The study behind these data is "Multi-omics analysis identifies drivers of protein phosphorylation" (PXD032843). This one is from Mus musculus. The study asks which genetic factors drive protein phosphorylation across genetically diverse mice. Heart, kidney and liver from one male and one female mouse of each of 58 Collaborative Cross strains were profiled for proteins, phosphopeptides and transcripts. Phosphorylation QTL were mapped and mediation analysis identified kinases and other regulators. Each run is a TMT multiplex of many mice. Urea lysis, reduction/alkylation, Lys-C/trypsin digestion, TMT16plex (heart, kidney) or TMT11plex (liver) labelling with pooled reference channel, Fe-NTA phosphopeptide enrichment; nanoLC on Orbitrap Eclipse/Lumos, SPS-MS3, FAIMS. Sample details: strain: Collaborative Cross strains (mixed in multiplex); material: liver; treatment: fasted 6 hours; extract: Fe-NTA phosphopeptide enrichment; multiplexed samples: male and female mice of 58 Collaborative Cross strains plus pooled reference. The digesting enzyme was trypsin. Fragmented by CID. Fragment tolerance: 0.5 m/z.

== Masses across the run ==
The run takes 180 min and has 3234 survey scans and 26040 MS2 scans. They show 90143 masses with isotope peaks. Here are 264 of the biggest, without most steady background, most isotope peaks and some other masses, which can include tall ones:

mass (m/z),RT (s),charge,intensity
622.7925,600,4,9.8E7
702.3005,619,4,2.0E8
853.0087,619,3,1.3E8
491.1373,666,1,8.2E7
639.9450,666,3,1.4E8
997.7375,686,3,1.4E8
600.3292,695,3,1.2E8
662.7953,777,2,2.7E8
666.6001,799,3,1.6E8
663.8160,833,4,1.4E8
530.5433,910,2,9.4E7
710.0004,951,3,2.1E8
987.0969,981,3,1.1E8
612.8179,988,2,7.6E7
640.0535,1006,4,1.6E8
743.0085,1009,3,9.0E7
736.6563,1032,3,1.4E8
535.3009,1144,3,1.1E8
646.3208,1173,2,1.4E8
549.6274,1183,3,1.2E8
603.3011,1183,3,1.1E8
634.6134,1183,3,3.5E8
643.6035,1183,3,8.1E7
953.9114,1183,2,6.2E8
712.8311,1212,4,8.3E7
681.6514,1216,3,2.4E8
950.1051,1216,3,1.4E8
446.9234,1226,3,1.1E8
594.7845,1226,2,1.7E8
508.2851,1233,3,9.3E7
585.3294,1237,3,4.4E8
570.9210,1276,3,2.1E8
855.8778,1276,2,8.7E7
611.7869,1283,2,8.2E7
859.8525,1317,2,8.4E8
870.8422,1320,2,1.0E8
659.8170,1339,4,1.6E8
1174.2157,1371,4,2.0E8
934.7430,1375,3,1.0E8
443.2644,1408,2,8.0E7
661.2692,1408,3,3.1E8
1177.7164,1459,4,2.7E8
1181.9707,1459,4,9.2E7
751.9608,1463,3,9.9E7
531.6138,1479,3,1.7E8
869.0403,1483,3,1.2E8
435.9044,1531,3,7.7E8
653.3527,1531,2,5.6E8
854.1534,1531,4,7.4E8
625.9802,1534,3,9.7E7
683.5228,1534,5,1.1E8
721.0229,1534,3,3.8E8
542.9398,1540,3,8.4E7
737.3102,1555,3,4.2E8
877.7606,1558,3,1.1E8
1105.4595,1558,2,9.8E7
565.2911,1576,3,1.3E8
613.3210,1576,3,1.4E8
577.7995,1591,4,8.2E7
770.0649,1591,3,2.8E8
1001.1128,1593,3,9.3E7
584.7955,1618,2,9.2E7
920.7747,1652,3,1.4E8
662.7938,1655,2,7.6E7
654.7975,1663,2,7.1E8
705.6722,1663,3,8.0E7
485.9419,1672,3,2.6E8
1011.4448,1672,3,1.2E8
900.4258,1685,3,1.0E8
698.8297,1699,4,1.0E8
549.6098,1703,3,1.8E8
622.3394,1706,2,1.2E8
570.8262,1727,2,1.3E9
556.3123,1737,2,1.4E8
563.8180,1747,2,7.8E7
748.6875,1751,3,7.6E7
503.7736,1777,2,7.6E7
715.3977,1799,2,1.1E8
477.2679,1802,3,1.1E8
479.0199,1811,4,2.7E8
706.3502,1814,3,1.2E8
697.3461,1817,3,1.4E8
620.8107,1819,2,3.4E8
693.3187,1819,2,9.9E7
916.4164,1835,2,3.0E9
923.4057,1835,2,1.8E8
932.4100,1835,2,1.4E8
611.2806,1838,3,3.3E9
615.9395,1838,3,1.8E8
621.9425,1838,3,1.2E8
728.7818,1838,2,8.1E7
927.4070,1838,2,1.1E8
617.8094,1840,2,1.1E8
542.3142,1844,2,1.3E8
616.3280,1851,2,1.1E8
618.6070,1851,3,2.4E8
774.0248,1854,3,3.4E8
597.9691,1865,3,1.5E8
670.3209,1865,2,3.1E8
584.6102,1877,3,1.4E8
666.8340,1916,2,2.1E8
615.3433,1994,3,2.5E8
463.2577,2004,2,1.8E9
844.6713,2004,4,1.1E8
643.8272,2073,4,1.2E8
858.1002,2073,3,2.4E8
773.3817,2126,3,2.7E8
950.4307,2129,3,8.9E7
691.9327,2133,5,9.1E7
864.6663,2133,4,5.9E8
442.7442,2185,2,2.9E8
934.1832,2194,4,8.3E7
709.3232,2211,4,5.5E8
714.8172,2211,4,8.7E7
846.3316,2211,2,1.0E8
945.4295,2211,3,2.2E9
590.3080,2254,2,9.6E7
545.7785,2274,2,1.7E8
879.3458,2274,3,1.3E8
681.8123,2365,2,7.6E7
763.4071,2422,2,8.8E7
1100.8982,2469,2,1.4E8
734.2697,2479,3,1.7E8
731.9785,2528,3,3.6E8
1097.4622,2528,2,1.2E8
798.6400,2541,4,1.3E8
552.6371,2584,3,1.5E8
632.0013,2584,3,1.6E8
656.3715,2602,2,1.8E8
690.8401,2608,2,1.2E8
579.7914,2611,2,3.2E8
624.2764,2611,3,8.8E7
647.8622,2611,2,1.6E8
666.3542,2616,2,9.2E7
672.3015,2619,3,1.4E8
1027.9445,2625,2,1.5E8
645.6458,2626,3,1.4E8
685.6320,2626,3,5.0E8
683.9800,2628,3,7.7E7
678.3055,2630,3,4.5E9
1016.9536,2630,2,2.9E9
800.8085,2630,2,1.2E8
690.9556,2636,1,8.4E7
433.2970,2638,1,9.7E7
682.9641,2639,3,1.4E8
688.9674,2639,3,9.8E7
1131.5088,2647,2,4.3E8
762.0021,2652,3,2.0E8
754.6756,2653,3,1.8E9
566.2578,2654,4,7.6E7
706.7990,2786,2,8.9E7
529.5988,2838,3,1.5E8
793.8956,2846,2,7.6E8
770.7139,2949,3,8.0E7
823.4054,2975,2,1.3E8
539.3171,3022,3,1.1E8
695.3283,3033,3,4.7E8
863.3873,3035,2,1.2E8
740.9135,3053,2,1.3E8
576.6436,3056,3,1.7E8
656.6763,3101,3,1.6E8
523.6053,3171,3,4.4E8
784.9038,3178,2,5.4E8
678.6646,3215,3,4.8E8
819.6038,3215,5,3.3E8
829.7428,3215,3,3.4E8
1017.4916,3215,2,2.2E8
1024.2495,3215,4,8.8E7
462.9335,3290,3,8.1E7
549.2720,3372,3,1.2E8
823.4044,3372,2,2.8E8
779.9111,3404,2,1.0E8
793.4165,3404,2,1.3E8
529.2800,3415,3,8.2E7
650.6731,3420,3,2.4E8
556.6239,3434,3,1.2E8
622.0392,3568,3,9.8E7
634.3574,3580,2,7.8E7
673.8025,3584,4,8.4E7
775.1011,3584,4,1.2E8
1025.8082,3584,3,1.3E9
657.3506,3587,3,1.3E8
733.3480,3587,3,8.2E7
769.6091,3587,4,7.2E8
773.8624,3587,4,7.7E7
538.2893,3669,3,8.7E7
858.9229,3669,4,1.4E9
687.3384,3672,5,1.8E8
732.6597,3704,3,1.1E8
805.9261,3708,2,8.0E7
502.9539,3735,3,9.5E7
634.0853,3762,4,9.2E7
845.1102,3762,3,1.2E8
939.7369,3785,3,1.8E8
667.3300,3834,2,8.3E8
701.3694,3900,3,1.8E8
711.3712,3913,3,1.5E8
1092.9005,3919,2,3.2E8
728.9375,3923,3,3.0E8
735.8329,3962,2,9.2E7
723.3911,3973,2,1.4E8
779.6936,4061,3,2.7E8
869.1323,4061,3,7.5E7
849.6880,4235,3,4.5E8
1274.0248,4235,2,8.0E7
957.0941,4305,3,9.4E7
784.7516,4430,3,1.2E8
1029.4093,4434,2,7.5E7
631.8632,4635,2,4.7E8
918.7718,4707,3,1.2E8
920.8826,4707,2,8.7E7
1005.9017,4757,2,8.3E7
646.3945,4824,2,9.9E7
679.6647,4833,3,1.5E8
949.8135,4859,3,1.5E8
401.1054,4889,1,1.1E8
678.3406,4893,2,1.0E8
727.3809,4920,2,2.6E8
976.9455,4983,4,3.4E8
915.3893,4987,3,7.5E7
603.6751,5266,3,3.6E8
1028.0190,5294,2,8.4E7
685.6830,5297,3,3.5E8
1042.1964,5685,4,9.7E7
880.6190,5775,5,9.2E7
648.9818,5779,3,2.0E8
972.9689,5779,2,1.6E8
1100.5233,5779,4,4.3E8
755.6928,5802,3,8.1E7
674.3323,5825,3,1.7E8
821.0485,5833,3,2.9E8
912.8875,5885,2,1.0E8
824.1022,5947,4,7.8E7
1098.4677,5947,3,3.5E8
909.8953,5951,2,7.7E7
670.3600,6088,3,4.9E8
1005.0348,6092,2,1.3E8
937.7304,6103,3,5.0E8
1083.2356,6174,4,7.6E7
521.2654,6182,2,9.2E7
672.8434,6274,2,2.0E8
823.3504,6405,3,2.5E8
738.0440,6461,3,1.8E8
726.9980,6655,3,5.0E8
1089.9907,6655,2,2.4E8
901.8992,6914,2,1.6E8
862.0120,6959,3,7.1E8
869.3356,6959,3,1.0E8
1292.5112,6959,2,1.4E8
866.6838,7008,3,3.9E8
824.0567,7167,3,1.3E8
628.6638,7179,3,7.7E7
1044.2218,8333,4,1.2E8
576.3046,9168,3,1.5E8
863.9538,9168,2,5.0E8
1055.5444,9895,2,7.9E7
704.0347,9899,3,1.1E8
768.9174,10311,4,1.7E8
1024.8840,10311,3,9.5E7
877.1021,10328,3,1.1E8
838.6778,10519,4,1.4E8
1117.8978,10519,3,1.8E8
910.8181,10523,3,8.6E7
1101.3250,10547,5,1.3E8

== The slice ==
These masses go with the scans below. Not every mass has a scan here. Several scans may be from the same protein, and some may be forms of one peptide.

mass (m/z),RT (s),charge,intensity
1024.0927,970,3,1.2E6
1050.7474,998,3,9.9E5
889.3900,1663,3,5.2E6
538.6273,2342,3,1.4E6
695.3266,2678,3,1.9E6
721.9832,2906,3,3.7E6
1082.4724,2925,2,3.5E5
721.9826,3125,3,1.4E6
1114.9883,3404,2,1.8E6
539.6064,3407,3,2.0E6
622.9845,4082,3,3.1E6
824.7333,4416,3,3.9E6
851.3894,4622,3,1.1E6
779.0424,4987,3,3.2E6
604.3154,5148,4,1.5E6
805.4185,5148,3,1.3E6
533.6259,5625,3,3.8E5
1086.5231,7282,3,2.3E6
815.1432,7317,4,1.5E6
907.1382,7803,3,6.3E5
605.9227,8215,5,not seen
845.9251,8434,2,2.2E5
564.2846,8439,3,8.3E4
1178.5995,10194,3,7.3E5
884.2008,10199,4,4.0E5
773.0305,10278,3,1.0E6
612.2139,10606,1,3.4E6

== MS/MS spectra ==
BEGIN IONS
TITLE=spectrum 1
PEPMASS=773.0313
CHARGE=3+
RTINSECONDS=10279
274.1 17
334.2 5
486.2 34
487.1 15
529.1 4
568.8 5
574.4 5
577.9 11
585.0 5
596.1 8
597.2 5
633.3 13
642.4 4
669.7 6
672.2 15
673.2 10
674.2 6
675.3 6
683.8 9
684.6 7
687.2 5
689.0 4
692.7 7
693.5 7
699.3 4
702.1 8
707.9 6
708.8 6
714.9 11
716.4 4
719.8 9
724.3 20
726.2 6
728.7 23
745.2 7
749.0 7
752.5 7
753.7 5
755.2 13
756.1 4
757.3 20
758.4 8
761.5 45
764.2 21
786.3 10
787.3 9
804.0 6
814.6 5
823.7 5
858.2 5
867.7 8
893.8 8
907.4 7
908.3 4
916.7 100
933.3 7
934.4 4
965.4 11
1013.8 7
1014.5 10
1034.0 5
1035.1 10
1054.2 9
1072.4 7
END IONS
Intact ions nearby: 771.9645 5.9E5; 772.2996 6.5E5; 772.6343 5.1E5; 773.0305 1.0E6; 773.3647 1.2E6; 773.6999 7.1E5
Fragment assignments:
- 274.1: y2
- 486.2: y4
- 672.2: y5
- 786.3: y6
- 933.3: y7
- 764.2: y12²⁺
- 577.9: b8²⁺
- 642.4: b9²⁺
- 692.7: b10²⁺
- 916.7: b13²⁺
- 965.4: b14²⁺
- 683.8: b10-H2O²⁺
- 757.3: b11-H2O²⁺
- 867.7: b13-H3PO4²⁺
- 934.4: y7+i
Top hit: (+229.16)-SPLS(+79.97)PFDTETFNWPDVR
Posterior probability: 0.45
Close rivals: (+229.16)-SPLSPFDT(+79.97)ETFNWPDVR (0.30); (+229.16)-S(+79.97)PLSPFDTETFNWPDVR (0.15)
Localization is not certain.
Source protein: Pleckstrin homology domain-containing family G member 3 (Plekhg3, Q4VAC9)

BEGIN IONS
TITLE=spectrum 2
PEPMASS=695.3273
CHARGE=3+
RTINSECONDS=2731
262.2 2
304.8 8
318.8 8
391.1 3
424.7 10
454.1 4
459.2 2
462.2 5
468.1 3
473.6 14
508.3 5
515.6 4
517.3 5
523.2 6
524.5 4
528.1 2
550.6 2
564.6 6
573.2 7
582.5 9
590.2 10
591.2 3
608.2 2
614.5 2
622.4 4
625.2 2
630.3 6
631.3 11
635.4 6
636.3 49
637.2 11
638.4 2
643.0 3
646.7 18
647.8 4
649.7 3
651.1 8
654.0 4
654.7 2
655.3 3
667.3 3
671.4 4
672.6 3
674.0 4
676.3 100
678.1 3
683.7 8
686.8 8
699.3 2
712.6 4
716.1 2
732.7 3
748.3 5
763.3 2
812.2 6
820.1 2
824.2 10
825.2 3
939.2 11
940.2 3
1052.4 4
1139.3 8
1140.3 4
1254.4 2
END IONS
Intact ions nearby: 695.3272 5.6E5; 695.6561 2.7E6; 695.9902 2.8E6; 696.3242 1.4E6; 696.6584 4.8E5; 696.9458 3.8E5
Fragment assignments:
- 391.1: y3
- 462.2: y4
- 590.2: y5
- 824.2: y7
- 939.2: y8
- 1052.4: y9
- 1139.3: y10
- 454.1: b2
- 473.6: b6²⁺
- 631.3: b9²⁺
- 523.2: b3-H3PO4
- 262.2: b3-H3PO4²⁺
- 636.3: b4-H3PO4
- 318.8: b4-H3PO4²⁺
- 424.7: b6-H3PO4²⁺
- 524.5: b8-H3PO4²⁺
- 591.2: y5+i
- 637.2: b4-H3PO4+i
- 825.2: y7+i
- 940.2: y8+i
- 1140.3: y10+i
Top hit: (+229.16)-SHS(+79.97)LPNSLDYAQASER
Posterior probability: 0.55
Close rivals: (+229.16)-S(+79.97)HSLPNSLDYAQASER (0.40)
Localization is not certain.
Source protein: Regulator of microtubule dynamics protein 3 (Rmdn3, Q3UJU9)

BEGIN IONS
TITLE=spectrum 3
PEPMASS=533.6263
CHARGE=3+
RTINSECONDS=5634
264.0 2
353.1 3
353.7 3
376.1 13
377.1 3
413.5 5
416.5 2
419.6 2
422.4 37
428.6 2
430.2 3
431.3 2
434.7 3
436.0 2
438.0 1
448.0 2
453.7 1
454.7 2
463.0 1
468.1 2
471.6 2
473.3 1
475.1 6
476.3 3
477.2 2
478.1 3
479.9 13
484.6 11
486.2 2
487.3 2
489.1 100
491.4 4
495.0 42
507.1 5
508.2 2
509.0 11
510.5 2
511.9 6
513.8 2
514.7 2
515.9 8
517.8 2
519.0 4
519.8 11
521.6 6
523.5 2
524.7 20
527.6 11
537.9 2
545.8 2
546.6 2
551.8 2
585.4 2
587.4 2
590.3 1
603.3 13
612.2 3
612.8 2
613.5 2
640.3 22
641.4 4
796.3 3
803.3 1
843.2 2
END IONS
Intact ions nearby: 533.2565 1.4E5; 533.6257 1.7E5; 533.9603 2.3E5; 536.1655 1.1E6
Fragment assignments:
- 376.1: y1
- 507.1: y2
- 353.1: y4²⁺
- 479.9: y6²⁺
- 585.4: y8²⁺
- 430.2: b2
- 640.3: b4
- 489.1: y2-H2O
- 796.3: b6-H3PO4
- 603.3: b9-H2O²⁺
- 377.1: y1+i
- 508.2: y2+i
- 641.4: b4+i
Top hit: (+229.16)-SLPLSS(+79.97)PTMK(+229.16)
Posterior probability: 0.80
Close rivals: (+229.16)-SLPLS(+79.97)SPTMK(+229.16) (0.20)
Localization is not certain.
Source protein: Ankyrin repeat and KH domain containing 1 (Ankhd1, E9PUR0)

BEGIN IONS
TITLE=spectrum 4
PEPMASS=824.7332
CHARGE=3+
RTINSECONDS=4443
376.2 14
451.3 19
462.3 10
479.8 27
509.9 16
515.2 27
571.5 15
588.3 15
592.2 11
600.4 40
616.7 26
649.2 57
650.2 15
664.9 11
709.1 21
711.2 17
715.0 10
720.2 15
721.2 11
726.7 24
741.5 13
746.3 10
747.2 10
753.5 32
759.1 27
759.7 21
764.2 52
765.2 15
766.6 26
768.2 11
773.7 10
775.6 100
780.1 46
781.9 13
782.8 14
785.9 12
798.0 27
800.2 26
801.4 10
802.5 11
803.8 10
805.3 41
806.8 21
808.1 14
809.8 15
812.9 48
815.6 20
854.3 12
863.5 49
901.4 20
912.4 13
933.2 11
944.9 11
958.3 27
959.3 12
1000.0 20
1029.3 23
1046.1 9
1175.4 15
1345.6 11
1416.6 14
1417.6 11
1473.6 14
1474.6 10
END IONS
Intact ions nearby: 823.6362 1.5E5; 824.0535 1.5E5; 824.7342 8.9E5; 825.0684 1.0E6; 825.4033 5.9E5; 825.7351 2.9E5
Fragment assignments:
- 376.2: y1
- 592.2: y3
- 649.2: y4
- 764.2: y5
- 901.4: y6
- 451.3: y6²⁺
- 958.3: y7
- 479.8: y7²⁺
- 1029.3: y8
- 515.2: y8²⁺
- 600.4: y10²⁺
- 664.9: y11²⁺
- 800.2: b4
- 912.4: b15²⁺
- 746.3: y5-H2O
- 944.9: y17-H3PO4²⁺
- 1175.4: b9-H3PO4
- 588.3: b9-H3PO4²⁺
- 616.7: b10-H3PO4²⁺
- 1416.6: b12-H3PO4
- 1473.6: b13-H3PO4
- 863.5: b15-H3PO4²⁺
- 1000.0: b18-H3PO4²⁺
- 650.2: y4+i
- 765.2: y5+i
- 959.3: y7+i
- 1417.6: b12-H3PO4+i
- 1474.6: b13-H3PO4+i
Top hit: (+229.16)-QQS(+79.97)FSGSLEGLAGHDGSEK(+229.16)
Posterior probability: 0.35
Close rivals: (+229.16)-QQSFSGS(+79.97)LEGLAGHDGSEK(+229.16) (0.30); (+229.16)-QQSFS(+79.97)GSLEGLAGHDGSEK(+229.16) (0.30)
Localization is not certain.
Source protein: Pleckstrin homology domain-containing family G member 3 (Plekhg3, Q4VAC9)

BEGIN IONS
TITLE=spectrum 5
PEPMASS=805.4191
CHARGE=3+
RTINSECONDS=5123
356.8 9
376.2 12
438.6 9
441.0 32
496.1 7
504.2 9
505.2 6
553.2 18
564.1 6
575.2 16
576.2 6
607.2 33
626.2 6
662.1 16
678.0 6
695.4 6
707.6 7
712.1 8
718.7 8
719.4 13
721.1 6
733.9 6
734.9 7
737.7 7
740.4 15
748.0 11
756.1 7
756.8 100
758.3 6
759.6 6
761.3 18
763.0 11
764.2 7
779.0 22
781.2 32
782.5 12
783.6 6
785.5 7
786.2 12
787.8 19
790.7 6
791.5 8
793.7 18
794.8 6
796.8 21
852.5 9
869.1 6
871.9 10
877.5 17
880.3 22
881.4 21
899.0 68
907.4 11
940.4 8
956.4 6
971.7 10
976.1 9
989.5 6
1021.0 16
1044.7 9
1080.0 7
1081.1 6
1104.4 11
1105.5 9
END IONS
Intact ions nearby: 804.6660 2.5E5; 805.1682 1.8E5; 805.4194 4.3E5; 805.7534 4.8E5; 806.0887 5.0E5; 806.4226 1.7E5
Fragment assignments:
- 376.2: y1
- 504.2: y2
- 575.2: y3
- 356.8: y4²⁺
- 880.3: y6
- 441.0: y6²⁺
- 607.2: y9²⁺
- 721.1: y11²⁺
- 662.1: b4
- 564.1: b4-H3PO4
- 438.6: b8-H3PO4²⁺
- 989.5: b9-H3PO4
- 1104.4: b10-H3PO4
- 626.2: b11-H3PO4²⁺
- 718.7: b13-H3PO4²⁺
- 576.2: y3+i
- 1105.5: b10-H3PO4+i
Top hit: (+229.16)-HAGS(+79.97)AGALLDFGQPAHAQK(+229.16)
Posterior probability: 0.99
Close rivals: -
Source protein: Pleckstrin homology domain-containing family G member 3 (Plekhg3, Q4VAC9)

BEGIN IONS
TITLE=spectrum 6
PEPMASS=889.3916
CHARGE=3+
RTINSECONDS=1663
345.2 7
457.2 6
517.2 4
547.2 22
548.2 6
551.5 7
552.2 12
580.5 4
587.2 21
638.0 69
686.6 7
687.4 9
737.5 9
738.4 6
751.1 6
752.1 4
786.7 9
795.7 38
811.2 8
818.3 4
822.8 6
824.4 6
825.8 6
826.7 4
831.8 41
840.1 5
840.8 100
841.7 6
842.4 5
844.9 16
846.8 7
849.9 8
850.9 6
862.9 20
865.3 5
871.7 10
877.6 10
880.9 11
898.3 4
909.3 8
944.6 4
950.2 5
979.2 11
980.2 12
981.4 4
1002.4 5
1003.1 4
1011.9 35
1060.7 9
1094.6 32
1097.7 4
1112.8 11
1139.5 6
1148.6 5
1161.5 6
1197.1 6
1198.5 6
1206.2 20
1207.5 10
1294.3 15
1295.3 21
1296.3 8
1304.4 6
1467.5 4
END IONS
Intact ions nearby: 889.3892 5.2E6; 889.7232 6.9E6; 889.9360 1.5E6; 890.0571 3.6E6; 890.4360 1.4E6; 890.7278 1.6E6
Fragment assignments:
- 751.1: y6
- 979.2: y8
- 1094.6: y9
- 1294.3: y11
- 1060.7: y16²⁺
- 1161.5: y18²⁺
- 345.2: b1
- 547.2: b3
- 517.2: b5²⁺
- 786.7: b10²⁺
- 1011.9: y16-H3PO4²⁺
- 1112.8: y18-H3PO4²⁺
- 552.2: b6-H3PO4²⁺
- 580.5: b7-H3PO4²⁺
- 638.0: b8-H3PO4²⁺
- 795.7: b11-H3PO4²⁺
- 1097.7: b16-H3PO4²⁺
- 548.2: b3+i
Top hit: (+229.16)-DSDK(+229.16)ES(+79.97)GDAEDEVSC(+57.02)ETVR
Posterior probability: 0.98
Close rivals: -
Source protein: Regulator of microtubule dynamics protein 3 (Rmdn3, Q3UJU9)

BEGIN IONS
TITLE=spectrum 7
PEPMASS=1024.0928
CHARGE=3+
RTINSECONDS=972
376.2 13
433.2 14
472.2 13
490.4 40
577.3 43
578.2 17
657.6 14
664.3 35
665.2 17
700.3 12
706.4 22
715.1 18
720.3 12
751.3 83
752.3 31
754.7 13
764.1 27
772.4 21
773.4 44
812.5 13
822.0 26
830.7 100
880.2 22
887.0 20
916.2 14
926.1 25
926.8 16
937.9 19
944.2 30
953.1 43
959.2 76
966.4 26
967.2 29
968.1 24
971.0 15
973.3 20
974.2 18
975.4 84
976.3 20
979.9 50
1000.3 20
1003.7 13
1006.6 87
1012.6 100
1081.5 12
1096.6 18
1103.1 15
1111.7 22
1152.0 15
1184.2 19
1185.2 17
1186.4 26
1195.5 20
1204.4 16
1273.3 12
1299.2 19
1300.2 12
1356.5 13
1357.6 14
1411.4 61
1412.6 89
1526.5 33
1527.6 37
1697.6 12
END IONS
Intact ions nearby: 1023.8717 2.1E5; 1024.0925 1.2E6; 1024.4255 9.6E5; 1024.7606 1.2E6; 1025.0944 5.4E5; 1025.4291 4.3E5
Fragment assignments:
- 376.2: y1
- 433.2: y2
- 490.4: y3
- 577.3: y4
- 664.3: y5
- 751.3: y6
- 880.2: y7
- 967.2: y8
- 1081.5: y9
- 1356.5: y11
- 830.7: y14²⁺
- 887.0: y15²⁺
- 944.2: y16²⁺
- 1186.4: y20²⁺
- 472.2: b4
- 700.3: b7
- 1184.2: b11
- 1411.4: b13
- 706.4: b13²⁺
- 1526.5: b14
- 1204.4: b22²⁺
- 754.7: b14-H2O²⁺
- 578.2: y4+i
- 665.2: y5+i
- 752.3: y6+i
- 1185.2: b11+i
Top hit: (+229.16)-GGGAGGNS(+79.97)DSDNIDSTDC(+57.02)NSESSSGGK(+229.16)
Posterior probability: 0.55
Close rivals: (+229.16)-GGGAGGNSDS(+79.97)DNIDSTDC(+57.02)NSESSSGGK(+229.16) (0.35); (+229.16)-GGGAGGNSDSDNIDST(+79.97)DC(+57.02)NSESSSGGK(+229.16) (0.05)
Localization is not certain.
Source protein: Ankyrin repeat and KH domain containing 1 (Ankhd1, E9PUR0)

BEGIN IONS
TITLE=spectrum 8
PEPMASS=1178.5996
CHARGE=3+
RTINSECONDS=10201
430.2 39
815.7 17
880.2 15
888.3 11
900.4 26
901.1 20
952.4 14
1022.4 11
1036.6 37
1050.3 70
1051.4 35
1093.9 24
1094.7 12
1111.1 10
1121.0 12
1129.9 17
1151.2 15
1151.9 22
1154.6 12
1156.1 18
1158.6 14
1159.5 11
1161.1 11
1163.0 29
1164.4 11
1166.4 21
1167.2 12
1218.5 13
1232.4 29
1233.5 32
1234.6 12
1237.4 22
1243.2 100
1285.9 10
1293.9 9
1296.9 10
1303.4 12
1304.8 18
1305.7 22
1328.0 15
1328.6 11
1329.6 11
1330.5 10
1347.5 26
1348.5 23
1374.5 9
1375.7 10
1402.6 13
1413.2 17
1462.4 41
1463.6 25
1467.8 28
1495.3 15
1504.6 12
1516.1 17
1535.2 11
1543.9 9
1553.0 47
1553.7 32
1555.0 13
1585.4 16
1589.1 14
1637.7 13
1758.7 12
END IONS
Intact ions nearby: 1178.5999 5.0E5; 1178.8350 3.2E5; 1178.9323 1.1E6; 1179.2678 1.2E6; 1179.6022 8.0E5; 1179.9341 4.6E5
Fragment assignments:
- 430.2: y4
- 1022.4: y10
- 1232.4: y12
- 1303.4: y13
- 1374.5: y14
- 815.7: y17²⁺
- 1036.6: y22²⁺
- 1093.9: y23²⁺
- 1328.0: y28²⁺
- 880.2: b6
- 1050.3: b8
- 1347.5: b11
- 1462.4: b12
- 1467.8: b28²⁺
- 1553.0: b30²⁺
- 1233.5: y26-H2O²⁺
- 1329.6: b11-H2O
- 952.4: b18-H3PO4²⁺ or b8-H3PO4
- 1051.4: b8+i
- 1330.5: b11-H2O+i
- 1348.5: b11+i
Top hit: (+229.16)-VSTS(+79.97)PVGLPSIDPSGNSPSAAAPLTSFSGIPGTR
Posterior probability: 0.70
Close rivals: (+229.16)-VS(+79.97)TSPVGLPSIDPSGNSPSAAAPLTSFSGIPGTR (0.15); (+229.16)-VST(+79.97)SPVGLPSIDPSGNSPSAAAPLTSFSGIPGTR (0.05)
Localization is not certain.
Source protein: Ankyrin repeat and KH domain containing 1 (Ankhd1, E9PUR0)

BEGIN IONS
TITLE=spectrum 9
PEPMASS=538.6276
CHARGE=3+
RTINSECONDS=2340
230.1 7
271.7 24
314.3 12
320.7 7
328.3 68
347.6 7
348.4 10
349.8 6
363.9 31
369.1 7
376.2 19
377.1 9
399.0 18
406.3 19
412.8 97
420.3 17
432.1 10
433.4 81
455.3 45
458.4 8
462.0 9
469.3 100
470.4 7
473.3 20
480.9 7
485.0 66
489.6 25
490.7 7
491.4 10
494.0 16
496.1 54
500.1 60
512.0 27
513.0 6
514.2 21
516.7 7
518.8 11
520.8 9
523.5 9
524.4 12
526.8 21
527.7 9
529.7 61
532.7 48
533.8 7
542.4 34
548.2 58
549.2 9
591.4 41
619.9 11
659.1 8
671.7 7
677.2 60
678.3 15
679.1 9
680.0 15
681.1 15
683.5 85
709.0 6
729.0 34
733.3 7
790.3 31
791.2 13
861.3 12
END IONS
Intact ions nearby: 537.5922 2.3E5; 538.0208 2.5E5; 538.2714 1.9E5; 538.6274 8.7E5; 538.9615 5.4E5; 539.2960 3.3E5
Fragment assignments:
- 376.2: y1
- 433.4: y2
- 548.2: y3
- 677.2: y4
- 790.3: y5
- 861.3: y6
- 473.3: b2
- 320.7: b3²⁺
- 412.8: b5²⁺
- 469.3: b6²⁺
- 591.4: b8²⁺
- 619.9: b9²⁺
- 271.7: b3-H3PO4²⁺
- 328.3: b4-H3PO4²⁺
- 363.9: b5-H3PO4²⁺
- 420.3: b6-H3PO4²⁺
- 485.0: b7-H3PO4²⁺
- 542.4: b8-H3PO4²⁺ or b3-H3PO4
- 532.7: prec-H2O³⁺
- 549.2: y3+i
- 678.3: y4+i
- 791.2: y5+i
Top hit: (+229.16)-RSS(+79.97)LAIEDGK(+229.16)
Posterior probability: 0.65
Close rivals: (+229.16)-RS(+79.97)SLAIEDGK(+229.16) (0.30)
Localization is not certain.
Source protein: Pleckstrin homology domain-containing family G member 3 (Plekhg3, Q4VAC9)

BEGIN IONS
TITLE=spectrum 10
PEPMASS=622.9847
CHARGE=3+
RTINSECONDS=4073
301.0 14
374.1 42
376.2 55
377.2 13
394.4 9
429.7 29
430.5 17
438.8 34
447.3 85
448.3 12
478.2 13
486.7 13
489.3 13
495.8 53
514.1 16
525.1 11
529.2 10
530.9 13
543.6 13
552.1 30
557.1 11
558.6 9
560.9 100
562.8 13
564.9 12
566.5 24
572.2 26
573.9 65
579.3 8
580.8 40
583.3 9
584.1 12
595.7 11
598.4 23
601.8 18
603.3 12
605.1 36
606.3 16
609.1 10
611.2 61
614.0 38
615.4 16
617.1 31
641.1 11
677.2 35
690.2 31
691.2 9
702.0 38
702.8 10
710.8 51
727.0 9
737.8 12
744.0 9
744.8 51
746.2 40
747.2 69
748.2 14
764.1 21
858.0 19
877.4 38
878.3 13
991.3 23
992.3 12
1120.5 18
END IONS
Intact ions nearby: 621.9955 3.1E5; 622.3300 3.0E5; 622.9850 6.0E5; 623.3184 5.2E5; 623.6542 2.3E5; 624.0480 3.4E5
Fragment assignments:
- 376.2: y1
- 447.3: y2
- 690.2: y3
- 747.2: y4
- 374.1: y4²⁺
- 495.8: y6²⁺
- 595.7: y8²⁺
- 514.1: b3
- 764.1: b5
- 877.4: b6
- 991.3: b7
- 1120.5: b8
- 560.9: b8²⁺
- 710.8: b10²⁺
- 746.2: b11²⁺
- 702.0: b10-H2O²⁺
- 438.8: y5²⁺ or b6²⁺
- 552.1: y7²⁺ or b8-H2O²⁺
- 677.2: b4 or y9²⁺
- 617.1: prec-H2O³⁺
- 377.2: y1+i
- 448.3: y2+i
- 691.2: y3+i
- 748.2: y4+i
- 878.3: b6+i
- 992.3: b7+i
Top hit: (+229.16)-GNIYSLNEGY(+79.97)AK(+229.16)
Posterior probability: 0.99
Close rivals: -
Source protein: Fructose-1,6-bisphosphatase 1 (Fbp1, Q9QXD6)

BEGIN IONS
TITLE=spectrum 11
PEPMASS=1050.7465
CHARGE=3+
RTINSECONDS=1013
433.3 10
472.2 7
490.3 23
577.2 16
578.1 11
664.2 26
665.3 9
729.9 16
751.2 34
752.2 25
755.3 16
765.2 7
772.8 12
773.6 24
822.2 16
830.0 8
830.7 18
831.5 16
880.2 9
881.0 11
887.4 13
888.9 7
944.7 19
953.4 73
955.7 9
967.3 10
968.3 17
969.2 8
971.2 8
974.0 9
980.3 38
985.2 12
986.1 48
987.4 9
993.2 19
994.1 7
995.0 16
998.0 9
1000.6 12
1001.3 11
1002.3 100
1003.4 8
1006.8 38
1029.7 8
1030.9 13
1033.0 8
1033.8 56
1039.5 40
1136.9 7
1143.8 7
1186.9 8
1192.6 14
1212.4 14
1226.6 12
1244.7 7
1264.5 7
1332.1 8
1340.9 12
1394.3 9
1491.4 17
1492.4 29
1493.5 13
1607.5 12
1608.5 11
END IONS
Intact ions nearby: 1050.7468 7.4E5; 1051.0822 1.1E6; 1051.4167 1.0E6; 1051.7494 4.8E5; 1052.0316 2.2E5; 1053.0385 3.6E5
Fragment assignments:
- 433.3: y2
- 490.3: y3
- 577.2: y4
- 664.2: y5
- 751.2: y6
- 880.2: y7
- 967.3: y8
- 772.8: y13²⁺
- 830.7: y14²⁺
- 1001.3: y17²⁺
- 1264.5: b11
- 1491.4: b13
- 955.7: b17²⁺
- 888.9: b16-H2O²⁺
- 986.1: b18-H3PO4²⁺
- 665.3: y5+i
Top hit: (+229.16)-GGGAGGNS(+79.97)DS(+79.97)DNIDSTDC(+57.02)NSESSSGGK(+229.16)
Posterior probability: 0.35
Close rivals: (+229.16)-GGGAGGNS(+79.97)DSDNIDSTDC(+57.02)NS(+79.97)ESSSGGK(+229.16) (0.10); (+229.16)-GGGAGGNSDS(+79.97)DNIDSTDC(+57.02)NS(+79.97)ESSSGGK(+229.16) (0.05); (+229.16)-GGGAGGNS(+79.97)DSDNIDS(+79.97)TDC(+57.02)NSESSSGGK(+229.16) (0.05)
Localization is not certain.
Source protein: Ankyrin repeat and KH domain containing 1 (Ankhd1, E9PUR0), if the peptide is right

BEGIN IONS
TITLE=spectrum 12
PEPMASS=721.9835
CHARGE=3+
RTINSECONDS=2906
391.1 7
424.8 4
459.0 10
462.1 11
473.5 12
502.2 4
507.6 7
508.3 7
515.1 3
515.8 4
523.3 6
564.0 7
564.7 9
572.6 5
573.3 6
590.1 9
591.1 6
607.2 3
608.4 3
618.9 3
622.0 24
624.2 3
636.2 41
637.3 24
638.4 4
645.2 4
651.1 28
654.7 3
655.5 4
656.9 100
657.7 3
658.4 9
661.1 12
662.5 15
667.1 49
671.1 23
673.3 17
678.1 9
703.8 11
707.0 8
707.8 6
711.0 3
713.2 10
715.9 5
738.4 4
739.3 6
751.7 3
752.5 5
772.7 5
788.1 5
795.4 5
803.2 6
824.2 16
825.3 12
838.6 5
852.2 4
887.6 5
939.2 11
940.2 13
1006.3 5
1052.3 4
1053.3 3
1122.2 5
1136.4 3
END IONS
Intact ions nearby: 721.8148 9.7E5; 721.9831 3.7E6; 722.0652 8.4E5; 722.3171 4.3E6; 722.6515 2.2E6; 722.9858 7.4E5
Fragment assignments:
- 391.1: y3
- 462.1: y4
- 590.1: y5
- 661.1: y6
- 824.2: y7
- 939.2: y8
- 1052.3: y9
- 667.1: y11²⁺
- 671.1: b9²⁺
- 636.2: b4-H3PO4
- 507.6: b7-H3PO4²⁺
- 622.0: b9-H3PO4²⁺
- 703.8: b10-H3PO4²⁺
Top hit: (+229.16)-SHS(+79.97)LPNS(+79.97)LDYAQASER
Posterior probability: 0.60
Close rivals: (+229.16)-S(+79.97)HSLPNS(+79.97)LDYAQASER (0.40)
Localization is not certain.
Source protein: Regulator of microtubule dynamics protein 3 (Rmdn3, Q3UJU9)

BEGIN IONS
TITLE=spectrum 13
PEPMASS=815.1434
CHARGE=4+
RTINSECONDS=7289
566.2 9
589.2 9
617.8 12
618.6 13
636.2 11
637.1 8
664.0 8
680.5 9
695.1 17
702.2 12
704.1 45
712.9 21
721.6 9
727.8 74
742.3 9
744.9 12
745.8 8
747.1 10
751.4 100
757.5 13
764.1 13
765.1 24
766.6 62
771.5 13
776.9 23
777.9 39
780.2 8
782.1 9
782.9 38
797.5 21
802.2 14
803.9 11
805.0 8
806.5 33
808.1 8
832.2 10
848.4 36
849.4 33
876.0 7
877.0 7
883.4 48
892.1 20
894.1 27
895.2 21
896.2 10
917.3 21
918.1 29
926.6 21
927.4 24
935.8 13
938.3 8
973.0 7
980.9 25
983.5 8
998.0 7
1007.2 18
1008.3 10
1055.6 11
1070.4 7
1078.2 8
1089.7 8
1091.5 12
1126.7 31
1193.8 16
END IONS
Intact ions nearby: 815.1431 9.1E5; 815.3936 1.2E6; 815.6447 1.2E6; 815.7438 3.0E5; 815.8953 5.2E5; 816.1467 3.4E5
Fragment assignments:
- 636.2: y6
- 765.1: y7
- 894.1: y8
- 1007.2: y9
- 1078.2: y10
- 917.3: y19²⁺
- 702.2: b2
- 712.9: b8²⁺
- 848.4: b11²⁺
- 747.1: y7-H2O
- 876.0: y8-H2O
- 808.1: y17-H2O²⁺
- 664.0: b8-H3PO4²⁺
- 1008.3: y9+i
Top hit: (+229.16)-K(+229.16)DS(+79.97)LDLDVEAASSPAAAALEEDDSSGR
Posterior probability: 0.98
Close rivals: -
Source protein: Regulator of microtubule dynamics protein 3 (Rmdn3, Q3UJU9)

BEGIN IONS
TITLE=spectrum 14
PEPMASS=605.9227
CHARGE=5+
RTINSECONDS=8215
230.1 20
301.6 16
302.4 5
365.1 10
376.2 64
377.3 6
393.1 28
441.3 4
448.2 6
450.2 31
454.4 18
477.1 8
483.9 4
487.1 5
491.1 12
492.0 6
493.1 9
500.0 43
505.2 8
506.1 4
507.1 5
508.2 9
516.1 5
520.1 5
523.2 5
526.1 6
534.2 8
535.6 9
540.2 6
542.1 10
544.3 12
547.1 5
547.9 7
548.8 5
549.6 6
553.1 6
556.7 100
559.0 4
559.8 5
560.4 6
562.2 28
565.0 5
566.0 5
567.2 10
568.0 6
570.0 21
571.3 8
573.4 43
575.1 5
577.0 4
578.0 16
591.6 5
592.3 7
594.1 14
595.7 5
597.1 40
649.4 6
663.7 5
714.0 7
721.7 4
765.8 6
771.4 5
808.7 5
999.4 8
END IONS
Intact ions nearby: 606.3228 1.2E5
Fragment assignments:
- 376.2: y1
- 301.6: y3²⁺
- 571.3: y8²⁺
- 567.2: b3
- 450.2: b6²⁺
- 500.0: b7²⁺
- 714.0: b11²⁺
- 377.3: y1+i
Top hit: (+229.16)-SSYATC(+57.02)VLVSEENTNAIIIEPEK(+229.16)
Posterior probability: 0.90
Close rivals: -
Source protein: Fructose-1,6-bisphosphatase 1 (Fbp1, Q9QXD6)

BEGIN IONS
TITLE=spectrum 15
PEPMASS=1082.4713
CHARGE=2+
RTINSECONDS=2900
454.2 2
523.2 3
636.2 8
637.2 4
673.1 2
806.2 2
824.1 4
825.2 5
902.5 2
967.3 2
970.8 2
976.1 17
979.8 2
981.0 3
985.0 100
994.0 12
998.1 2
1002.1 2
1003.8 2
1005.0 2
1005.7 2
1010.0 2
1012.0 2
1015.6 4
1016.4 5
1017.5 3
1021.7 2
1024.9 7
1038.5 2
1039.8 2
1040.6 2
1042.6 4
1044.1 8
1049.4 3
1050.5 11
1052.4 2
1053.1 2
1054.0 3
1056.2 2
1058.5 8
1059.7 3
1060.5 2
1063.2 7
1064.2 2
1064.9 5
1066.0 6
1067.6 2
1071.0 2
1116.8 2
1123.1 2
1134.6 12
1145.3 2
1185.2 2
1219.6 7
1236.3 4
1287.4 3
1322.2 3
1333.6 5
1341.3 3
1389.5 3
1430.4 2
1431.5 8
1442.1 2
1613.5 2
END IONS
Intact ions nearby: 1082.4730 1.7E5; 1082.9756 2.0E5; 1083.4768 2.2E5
Fragment assignments:
- 1052.4: y9
- 1219.6: y10
- 1333.6: y11
- 523.2: b3-H3PO4
- 636.2: b4-H3PO4
- 637.2: b4-H3PO4+i
Top hit: (+229.16)-SHS(+79.97)LPNS(+79.97)LDYAQASER
Posterior probability: 0.55
Close rivals: (+229.16)-S(+79.97)HSLPNS(+79.97)LDYAQASER (0.10); (+229.16)-SHS(+79.97)LPNSLDYAQAS(+79.97)ER (0.10); (+229.16)-SHS(+79.97)LPNSLDY(+79.97)AQASER (0.10)
Localization is not certain.
Source protein: Regulator of microtubule dynamics protein 3 (Rmdn3, Q3UJU9)

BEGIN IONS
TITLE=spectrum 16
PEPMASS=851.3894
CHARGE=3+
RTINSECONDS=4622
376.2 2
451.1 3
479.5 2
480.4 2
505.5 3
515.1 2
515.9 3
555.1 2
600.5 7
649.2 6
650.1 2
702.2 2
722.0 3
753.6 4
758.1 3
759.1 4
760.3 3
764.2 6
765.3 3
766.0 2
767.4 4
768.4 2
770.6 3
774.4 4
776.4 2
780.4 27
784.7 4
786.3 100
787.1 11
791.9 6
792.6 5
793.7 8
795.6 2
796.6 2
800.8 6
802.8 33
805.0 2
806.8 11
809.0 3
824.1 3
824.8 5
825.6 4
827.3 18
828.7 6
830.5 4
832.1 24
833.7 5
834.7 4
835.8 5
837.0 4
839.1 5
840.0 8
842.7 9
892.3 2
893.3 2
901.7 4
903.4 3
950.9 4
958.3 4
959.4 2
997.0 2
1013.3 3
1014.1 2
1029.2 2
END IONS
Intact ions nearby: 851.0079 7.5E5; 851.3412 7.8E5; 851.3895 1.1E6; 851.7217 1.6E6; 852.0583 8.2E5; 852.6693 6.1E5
Fragment assignments:
- 376.2: y1
- 649.2: y4
- 764.2: y5
- 958.3: y7
- 555.1: b3-H3PO4
- 702.2: b4-H3PO4
- 1013.3: b7-H3PO4
- 903.4: b15-H3PO4²⁺
- 650.1: y4+i
- 765.3: y5+i
- 959.4: y7+i
Top hit: (+229.16)-QQS(+79.97)FSGS(+79.97)LEGLAGHDGSEK(+229.16)
Posterior probability: 0.40
Close rivals: (+229.16)-QQS(+79.97)FS(+79.97)GSLEGLAGHDGSEK(+229.16) (0.30); (+229.16)-QQSFS(+79.97)GS(+79.97)LEGLAGHDGSEK(+229.16) (0.20)
Localization is not certain.
Source protein: Pleckstrin homology domain-containing family G member 3 (Plekhg3, Q4VAC9)

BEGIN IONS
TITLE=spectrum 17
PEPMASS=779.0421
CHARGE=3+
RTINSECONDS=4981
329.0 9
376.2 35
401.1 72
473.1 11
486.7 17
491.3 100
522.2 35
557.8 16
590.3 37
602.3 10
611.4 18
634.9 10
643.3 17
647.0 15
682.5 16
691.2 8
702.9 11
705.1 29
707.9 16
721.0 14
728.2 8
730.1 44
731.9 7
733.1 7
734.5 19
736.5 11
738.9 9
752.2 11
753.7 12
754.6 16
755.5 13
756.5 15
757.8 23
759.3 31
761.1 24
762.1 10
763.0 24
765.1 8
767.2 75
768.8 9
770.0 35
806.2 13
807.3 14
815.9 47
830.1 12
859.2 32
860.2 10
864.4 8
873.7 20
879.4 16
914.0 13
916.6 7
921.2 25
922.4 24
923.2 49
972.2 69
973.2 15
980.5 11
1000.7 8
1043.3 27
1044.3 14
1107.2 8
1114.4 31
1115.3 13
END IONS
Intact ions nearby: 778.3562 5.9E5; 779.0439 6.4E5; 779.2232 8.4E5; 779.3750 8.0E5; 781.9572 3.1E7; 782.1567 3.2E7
Fragment assignments:
- 376.2: y1
- 491.3: y2
- 590.3: y3
- 705.1: y4
- 806.2: y5
- 921.2: y6
- 1107.2: y8
- 611.4: y9²⁺
- 647.0: y10²⁺
- 682.5: y11²⁺
- 738.9: y12²⁺
- 859.2: b5
- 972.2: b6
- 1043.3: b7
- 1114.4: b8
- 557.8: b8²⁺
- 643.3: b10²⁺
- 707.9: b11²⁺
- 765.1: b12²⁺
- 815.9: b13²⁺
- 923.2: b15²⁺
- 980.5: b16²⁺
- 473.1: y2-H2O
- 728.2: b4-H2O
- 864.4: b14-H2O²⁺
- 914.0: b15-H2O²⁺
- 860.2: b5+i
- 973.2: b6+i
- 1044.3: b7+i
- 1115.3: b8+i
Top hit: (+229.16)-GSY(+79.97)EIIAANGEDTDVDK(+229.16)
Posterior probability: 0.95
Close rivals: -
Source protein: Coagulation factor V (F5, O88783)

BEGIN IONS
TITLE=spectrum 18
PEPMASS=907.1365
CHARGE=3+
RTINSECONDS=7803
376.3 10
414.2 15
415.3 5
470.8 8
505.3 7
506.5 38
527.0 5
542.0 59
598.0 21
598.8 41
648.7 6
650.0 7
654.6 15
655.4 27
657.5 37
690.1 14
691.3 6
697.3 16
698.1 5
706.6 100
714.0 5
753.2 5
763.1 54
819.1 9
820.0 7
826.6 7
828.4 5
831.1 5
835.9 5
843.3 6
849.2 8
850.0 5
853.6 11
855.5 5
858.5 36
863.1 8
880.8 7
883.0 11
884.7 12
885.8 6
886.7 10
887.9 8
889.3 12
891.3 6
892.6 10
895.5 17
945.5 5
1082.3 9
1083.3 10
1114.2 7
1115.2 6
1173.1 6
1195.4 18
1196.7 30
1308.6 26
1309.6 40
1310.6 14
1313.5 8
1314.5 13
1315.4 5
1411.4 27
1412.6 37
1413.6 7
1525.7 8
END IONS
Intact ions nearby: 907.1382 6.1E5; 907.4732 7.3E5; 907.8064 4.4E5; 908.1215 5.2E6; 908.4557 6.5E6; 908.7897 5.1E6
Fragment assignments:
- 376.3: y1
- 505.3: y2
- 690.1: y4
- 1114.2: y7
- 1314.5: y9
- 1411.4: y10
- 706.6: y10²⁺
- 763.1: y11²⁺
- 414.2: b2
- 697.3: b5
- 506.5: b9²⁺
- 1082.3: b10
- 542.0: b10²⁺
- 1195.4: b11
- 598.0: b11²⁺
- 1308.6: b12
- 654.6: b12²⁺
- 886.7: b16²⁺
- 1313.5: y10-H3PO4
- 714.0: y11-H3PO4²⁺
- 657.5: y10-H3PO4²⁺ or y9²⁺
- 819.1: y5 or y12²⁺
- 415.3: b2+i
- 691.3: y4+i
- 1115.2: y7+i
- 1315.4: y9+i
Top hit: (+229.16)-AIPGEAGDAAILPSLS(+79.97)QEGQEK(+229.16)
Posterior probability: 0.70
Close rivals: (+229.16)-AIPGEAGDAAILPS(+79.97)LSQEGQEK(+229.16) (0.30)
Localization is not certain.
Source protein: Regulator of microtubule dynamics protein 3 (Rmdn3, Q3UJU9)

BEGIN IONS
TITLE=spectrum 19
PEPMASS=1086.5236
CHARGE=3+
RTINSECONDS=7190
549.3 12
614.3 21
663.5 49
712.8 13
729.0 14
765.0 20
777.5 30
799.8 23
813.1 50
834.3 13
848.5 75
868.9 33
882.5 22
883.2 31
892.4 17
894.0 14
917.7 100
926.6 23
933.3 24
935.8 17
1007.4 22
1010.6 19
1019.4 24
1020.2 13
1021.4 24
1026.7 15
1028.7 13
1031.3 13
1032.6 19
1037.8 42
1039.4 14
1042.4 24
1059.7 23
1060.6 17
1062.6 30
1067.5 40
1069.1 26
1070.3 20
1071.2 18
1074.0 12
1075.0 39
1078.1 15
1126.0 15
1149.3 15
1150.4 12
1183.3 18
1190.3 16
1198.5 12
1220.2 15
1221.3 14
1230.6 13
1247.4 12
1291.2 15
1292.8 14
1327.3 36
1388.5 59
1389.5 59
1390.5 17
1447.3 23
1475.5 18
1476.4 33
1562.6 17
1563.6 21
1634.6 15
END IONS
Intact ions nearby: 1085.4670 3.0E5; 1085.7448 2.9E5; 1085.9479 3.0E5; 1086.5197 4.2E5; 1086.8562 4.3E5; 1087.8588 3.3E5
Same neutral mass as scan 13, in a different charge state, but 2 min earlier. Recurring here: that scan's b11²⁺, y9 and y19²⁺.
Fragment assignments:
- 1007.4: y9
- 1149.3: y11
- 1388.5: y14
- 1562.6: y16
- 917.7: y19²⁺
- 549.3: b5²⁺
- 663.5: b7²⁺
- 777.5: b9²⁺
- 813.1: b10²⁺
- 848.5: b11²⁺
- 935.8: b13²⁺
- 1019.4: b15²⁺
- 1126.0: b18²⁺
- 1247.4: b20²⁺
- 614.3: b7-H3PO4²⁺
- 926.6: b13-H2O²⁺
- 1010.6: b15-H2O²⁺
- 1150.4: y11+i
- 1389.5: y14+i
Top hit: (+229.16)-K(+229.16)DS(+79.97)LDLDVEAASSPAAAALEEDDSSGR
Posterior probability: 0.99
Close rivals: -
Source protein: Regulator of microtubule dynamics protein 3 (Rmdn3, Q3UJU9)

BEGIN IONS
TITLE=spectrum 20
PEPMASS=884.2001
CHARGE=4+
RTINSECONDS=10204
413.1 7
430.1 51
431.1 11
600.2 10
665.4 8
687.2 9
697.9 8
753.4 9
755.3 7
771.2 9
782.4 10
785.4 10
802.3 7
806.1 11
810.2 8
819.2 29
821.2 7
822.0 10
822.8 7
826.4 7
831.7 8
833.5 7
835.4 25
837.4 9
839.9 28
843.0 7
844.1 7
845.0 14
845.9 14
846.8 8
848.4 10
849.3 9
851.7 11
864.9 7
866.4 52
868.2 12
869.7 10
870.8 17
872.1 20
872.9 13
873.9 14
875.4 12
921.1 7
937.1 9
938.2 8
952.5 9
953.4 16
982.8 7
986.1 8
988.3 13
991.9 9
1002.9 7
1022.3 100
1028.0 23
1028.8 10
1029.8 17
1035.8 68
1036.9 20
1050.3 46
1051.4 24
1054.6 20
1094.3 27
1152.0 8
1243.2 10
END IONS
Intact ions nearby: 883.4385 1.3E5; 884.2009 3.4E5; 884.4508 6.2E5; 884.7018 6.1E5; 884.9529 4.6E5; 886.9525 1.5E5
Fragment assignments:
- 430.1: y4
- 600.2: y6
- 687.2: y7
- 1022.3: y10
- 988.3: y21²⁺
- 1094.3: y23²⁺
- 1050.3: b8
- 413.1: y4-NH3
- 782.4: b6-H3PO4
- 952.5: b18-H3PO4²⁺ or b8-H3PO4
- 431.1: y4+i
- 1051.4: b8+i
Top hit: (+229.16)-VSTS(+79.97)PVGLPSIDPSGNSPSAAAPLTSFSGIPGTR
Posterior probability: 0.65
Close rivals: (+229.16)-VS(+79.97)TSPVGLPSIDPSGNSPSAAAPLTSFSGIPGTR (0.15); (+229.16)-VST(+79.97)SPVGLPSIDPSGNSPSAAAPLTSFSGIPGTR (0.05)
Localization is not certain.
Source protein: Ankyrin repeat and KH domain containing 1 (Ankhd1, E9PUR0)

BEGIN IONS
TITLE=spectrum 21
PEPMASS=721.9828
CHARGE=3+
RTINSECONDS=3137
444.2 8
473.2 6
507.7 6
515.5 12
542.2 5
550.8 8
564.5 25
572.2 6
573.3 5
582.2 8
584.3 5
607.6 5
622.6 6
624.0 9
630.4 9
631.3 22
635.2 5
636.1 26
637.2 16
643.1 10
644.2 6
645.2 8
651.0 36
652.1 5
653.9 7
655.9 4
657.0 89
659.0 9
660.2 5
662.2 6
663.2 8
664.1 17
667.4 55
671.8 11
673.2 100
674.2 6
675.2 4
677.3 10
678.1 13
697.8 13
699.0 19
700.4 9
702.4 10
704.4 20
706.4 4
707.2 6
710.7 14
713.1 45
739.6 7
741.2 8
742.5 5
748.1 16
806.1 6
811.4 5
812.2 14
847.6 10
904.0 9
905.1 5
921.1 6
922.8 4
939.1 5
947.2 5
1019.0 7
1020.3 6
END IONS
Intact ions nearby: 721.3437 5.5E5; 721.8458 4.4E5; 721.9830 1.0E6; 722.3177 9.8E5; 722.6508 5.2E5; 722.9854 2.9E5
Fragment assignments:
- 542.2: y4
- 741.2: y6
- 667.4: y11²⁺
- 631.3: b9²⁺
- 748.1: b11²⁺
- 812.2: b12²⁺
- 444.2: y4-H3PO4
- 572.2: y5-H3PO4
- 564.5: b8-H2O²⁺
- 699.0: b11-H3PO4²⁺
- 847.6: b13²⁺ or b6-H3PO4
Top hit: (+229.16)-SHS(+79.97)LPNSLDYAQAS(+79.97)ER
Posterior probability: 0.50
Close rivals: (+229.16)-S(+79.97)HSLPNSLDYAQAS(+79.97)ER (0.25); (+229.16)-SHSLPNS(+79.97)LDYAQAS(+79.97)ER (0.25)
Localization is not certain.
Source protein: Regulator of microtubule dynamics protein 3 (Rmdn3, Q3UJU9)

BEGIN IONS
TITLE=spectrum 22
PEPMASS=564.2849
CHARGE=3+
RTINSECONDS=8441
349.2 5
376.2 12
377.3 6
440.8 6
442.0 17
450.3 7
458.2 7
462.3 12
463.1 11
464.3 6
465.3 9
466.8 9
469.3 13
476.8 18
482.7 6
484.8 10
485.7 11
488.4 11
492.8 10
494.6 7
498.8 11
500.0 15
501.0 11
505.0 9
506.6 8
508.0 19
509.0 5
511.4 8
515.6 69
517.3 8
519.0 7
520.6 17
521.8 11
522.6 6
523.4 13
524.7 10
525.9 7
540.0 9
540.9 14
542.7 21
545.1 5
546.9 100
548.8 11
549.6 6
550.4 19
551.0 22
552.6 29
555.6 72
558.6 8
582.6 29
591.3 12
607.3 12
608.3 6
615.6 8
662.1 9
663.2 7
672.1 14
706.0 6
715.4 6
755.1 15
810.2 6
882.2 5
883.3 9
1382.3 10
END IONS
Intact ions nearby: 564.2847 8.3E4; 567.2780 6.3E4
Fragment assignments:
- 349.2: y3
- 462.3: y4
- 591.3: y5
- 469.3: y8²⁺
- 542.7: y9²⁺
- 607.3: b3
- 882.2: b5
- 515.6: b6²⁺
- 551.0: b7²⁺
- 615.6: b8²⁺
- 672.1: b9²⁺
- 715.4: b10²⁺
- 558.6: prec-H2O³⁺
- 608.3: b3+i
Top hit: (+229.16)-S(+79.97)PLFQFAEISSR
Posterior probability: 0.90
Close rivals: -
Source protein: HMG box transcription factor BBX (Bbx, Q8VBW5)

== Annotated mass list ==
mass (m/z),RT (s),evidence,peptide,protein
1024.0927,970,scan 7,(+229.16)-GGGAGGNS(+79.97)DSDNIDSTDC(+57.02)NSESSSGGK(+229.16) (site uncertain),Ankhd1
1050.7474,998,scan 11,(+229.16)-GGGAGGNS(+79.97)DS(+79.97)DNIDSTDC(+57.02)NSESSSGGK(+229.16) (only a guess),"Ankhd1, if the peptide is right"
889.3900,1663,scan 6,(+229.16)-DSDK(+229.16)ES(+79.97)GDAEDEVSC(+57.02)ETVR,Rmdn3
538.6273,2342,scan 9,(+229.16)-RSS(+79.97)LAIEDGK(+229.16) (site uncertain),Plekhg3
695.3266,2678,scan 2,(+229.16)-SHS(+79.97)LPNSLDYAQASER (site uncertain),Rmdn3
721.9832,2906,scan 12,(+229.16)-SHS(+79.97)LPNS(+79.97)LDYAQASER (site uncertain),Rmdn3
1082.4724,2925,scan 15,(+229.16)-SHS(+79.97)LPNS(+79.97)LDYAQASER (site uncertain),Rmdn3
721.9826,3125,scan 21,(+229.16)-SHS(+79.97)LPNSLDYAQAS(+79.97)ER (site uncertain),Rmdn3
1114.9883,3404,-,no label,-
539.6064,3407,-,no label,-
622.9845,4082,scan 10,(+229.16)-GNIYSLNEGY(+79.97)AK(+229.16),Fbp1
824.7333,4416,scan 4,(+229.16)-QQS(+79.97)FSGSLEGLAGHDGSEK(+229.16) (site uncertain),Plekhg3
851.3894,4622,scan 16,(+229.16)-QQS(+79.97)FSGS(+79.97)LEGLAGHDGSEK(+229.16) (site uncertain),Plekhg3
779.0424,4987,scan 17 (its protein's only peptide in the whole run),(+229.16)-GSY(+79.97)EIIAANGEDTDVDK(+229.16),F5 (rests on one peptide)
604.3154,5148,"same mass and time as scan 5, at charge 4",(+229.16)-HAGS(+79.97)AGALLDFGQPAHAQK(+229.16),Plekhg3
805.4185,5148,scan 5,(+229.16)-HAGS(+79.97)AGALLDFGQPAHAQK(+229.16),Plekhg3
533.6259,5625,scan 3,(+229.16)-SLPLSS(+79.97)PTMK(+229.16) (site uncertain),Ankhd1
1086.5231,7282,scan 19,(+229.16)-K(+229.16)DS(+79.97)LDLDVEAASSPAAAALEEDDSSGR,Rmdn3
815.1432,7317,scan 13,(+229.16)-K(+229.16)DS(+79.97)LDLDVEAASSPAAAALEEDDSSGR,Rmdn3
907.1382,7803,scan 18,(+229.16)-AIPGEAGDAAILPSLS(+79.97)QEGQEK(+229.16) (site uncertain),Rmdn3
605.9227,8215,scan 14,(+229.16)-SSYATC(+57.02)VLVSEENTNAIIIEPEK(+229.16),Fbp1
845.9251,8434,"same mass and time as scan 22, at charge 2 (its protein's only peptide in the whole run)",(+229.16)-S(+79.97)PLFQFAEISSR,Bbx (rests on one peptide)
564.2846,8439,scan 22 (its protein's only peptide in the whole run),(+229.16)-S(+79.97)PLFQFAEISSR,Bbx (rests on one peptide)
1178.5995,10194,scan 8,(+229.16)-VSTS(+79.97)PVGLPSIDPSGNSPSAAAPLTSFSGIPGTR (site uncertain),Ankhd1
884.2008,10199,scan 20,(+229.16)-VSTS(+79.97)PVGLPSIDPSGNSPSAAAPLTSFSGIPGTR (site uncertain),Ankhd1
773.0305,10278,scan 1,(+229.16)-SPLS(+79.97)PFDTETFNWPDVR (site uncertain),Plekhg3
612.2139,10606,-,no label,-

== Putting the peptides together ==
- Scans 1, 4, 5, 9 and 16: 4 peptides of Pleckstrin homology domain-containing family G member 3 (Plekhg3, Q4VAC9). These scans cover residues 499-517, 544-562, 735-744 and 1155-1171 of its 1341 residues.
- Scans 2, 6, 12, 13, 15, 18, 19 and 21: 4 peptides of Regulator of microtubule dynamics protein 3 (Rmdn3, Q3UJU9). These scans cover residues 44-59, 68-89, 188-206 and 210-236 of its 470 residues.
- Scans 3, 7, 8 and 20: 3 peptides of Ankyrin repeat and KH domain containing 1 (Ankhd1, E9PUR0). These scans cover residues 1585-1611, 1664-1673 and 2276-2309 of its 2548 residues. Scan 11 may belong here too.
- Scans 10 and 14: 2 peptides of Fructose-1,6-bisphosphatase 1 (Fbp1, Q9QXD6). These scans cover residues 88-110 and 207-218 of its 338 residues.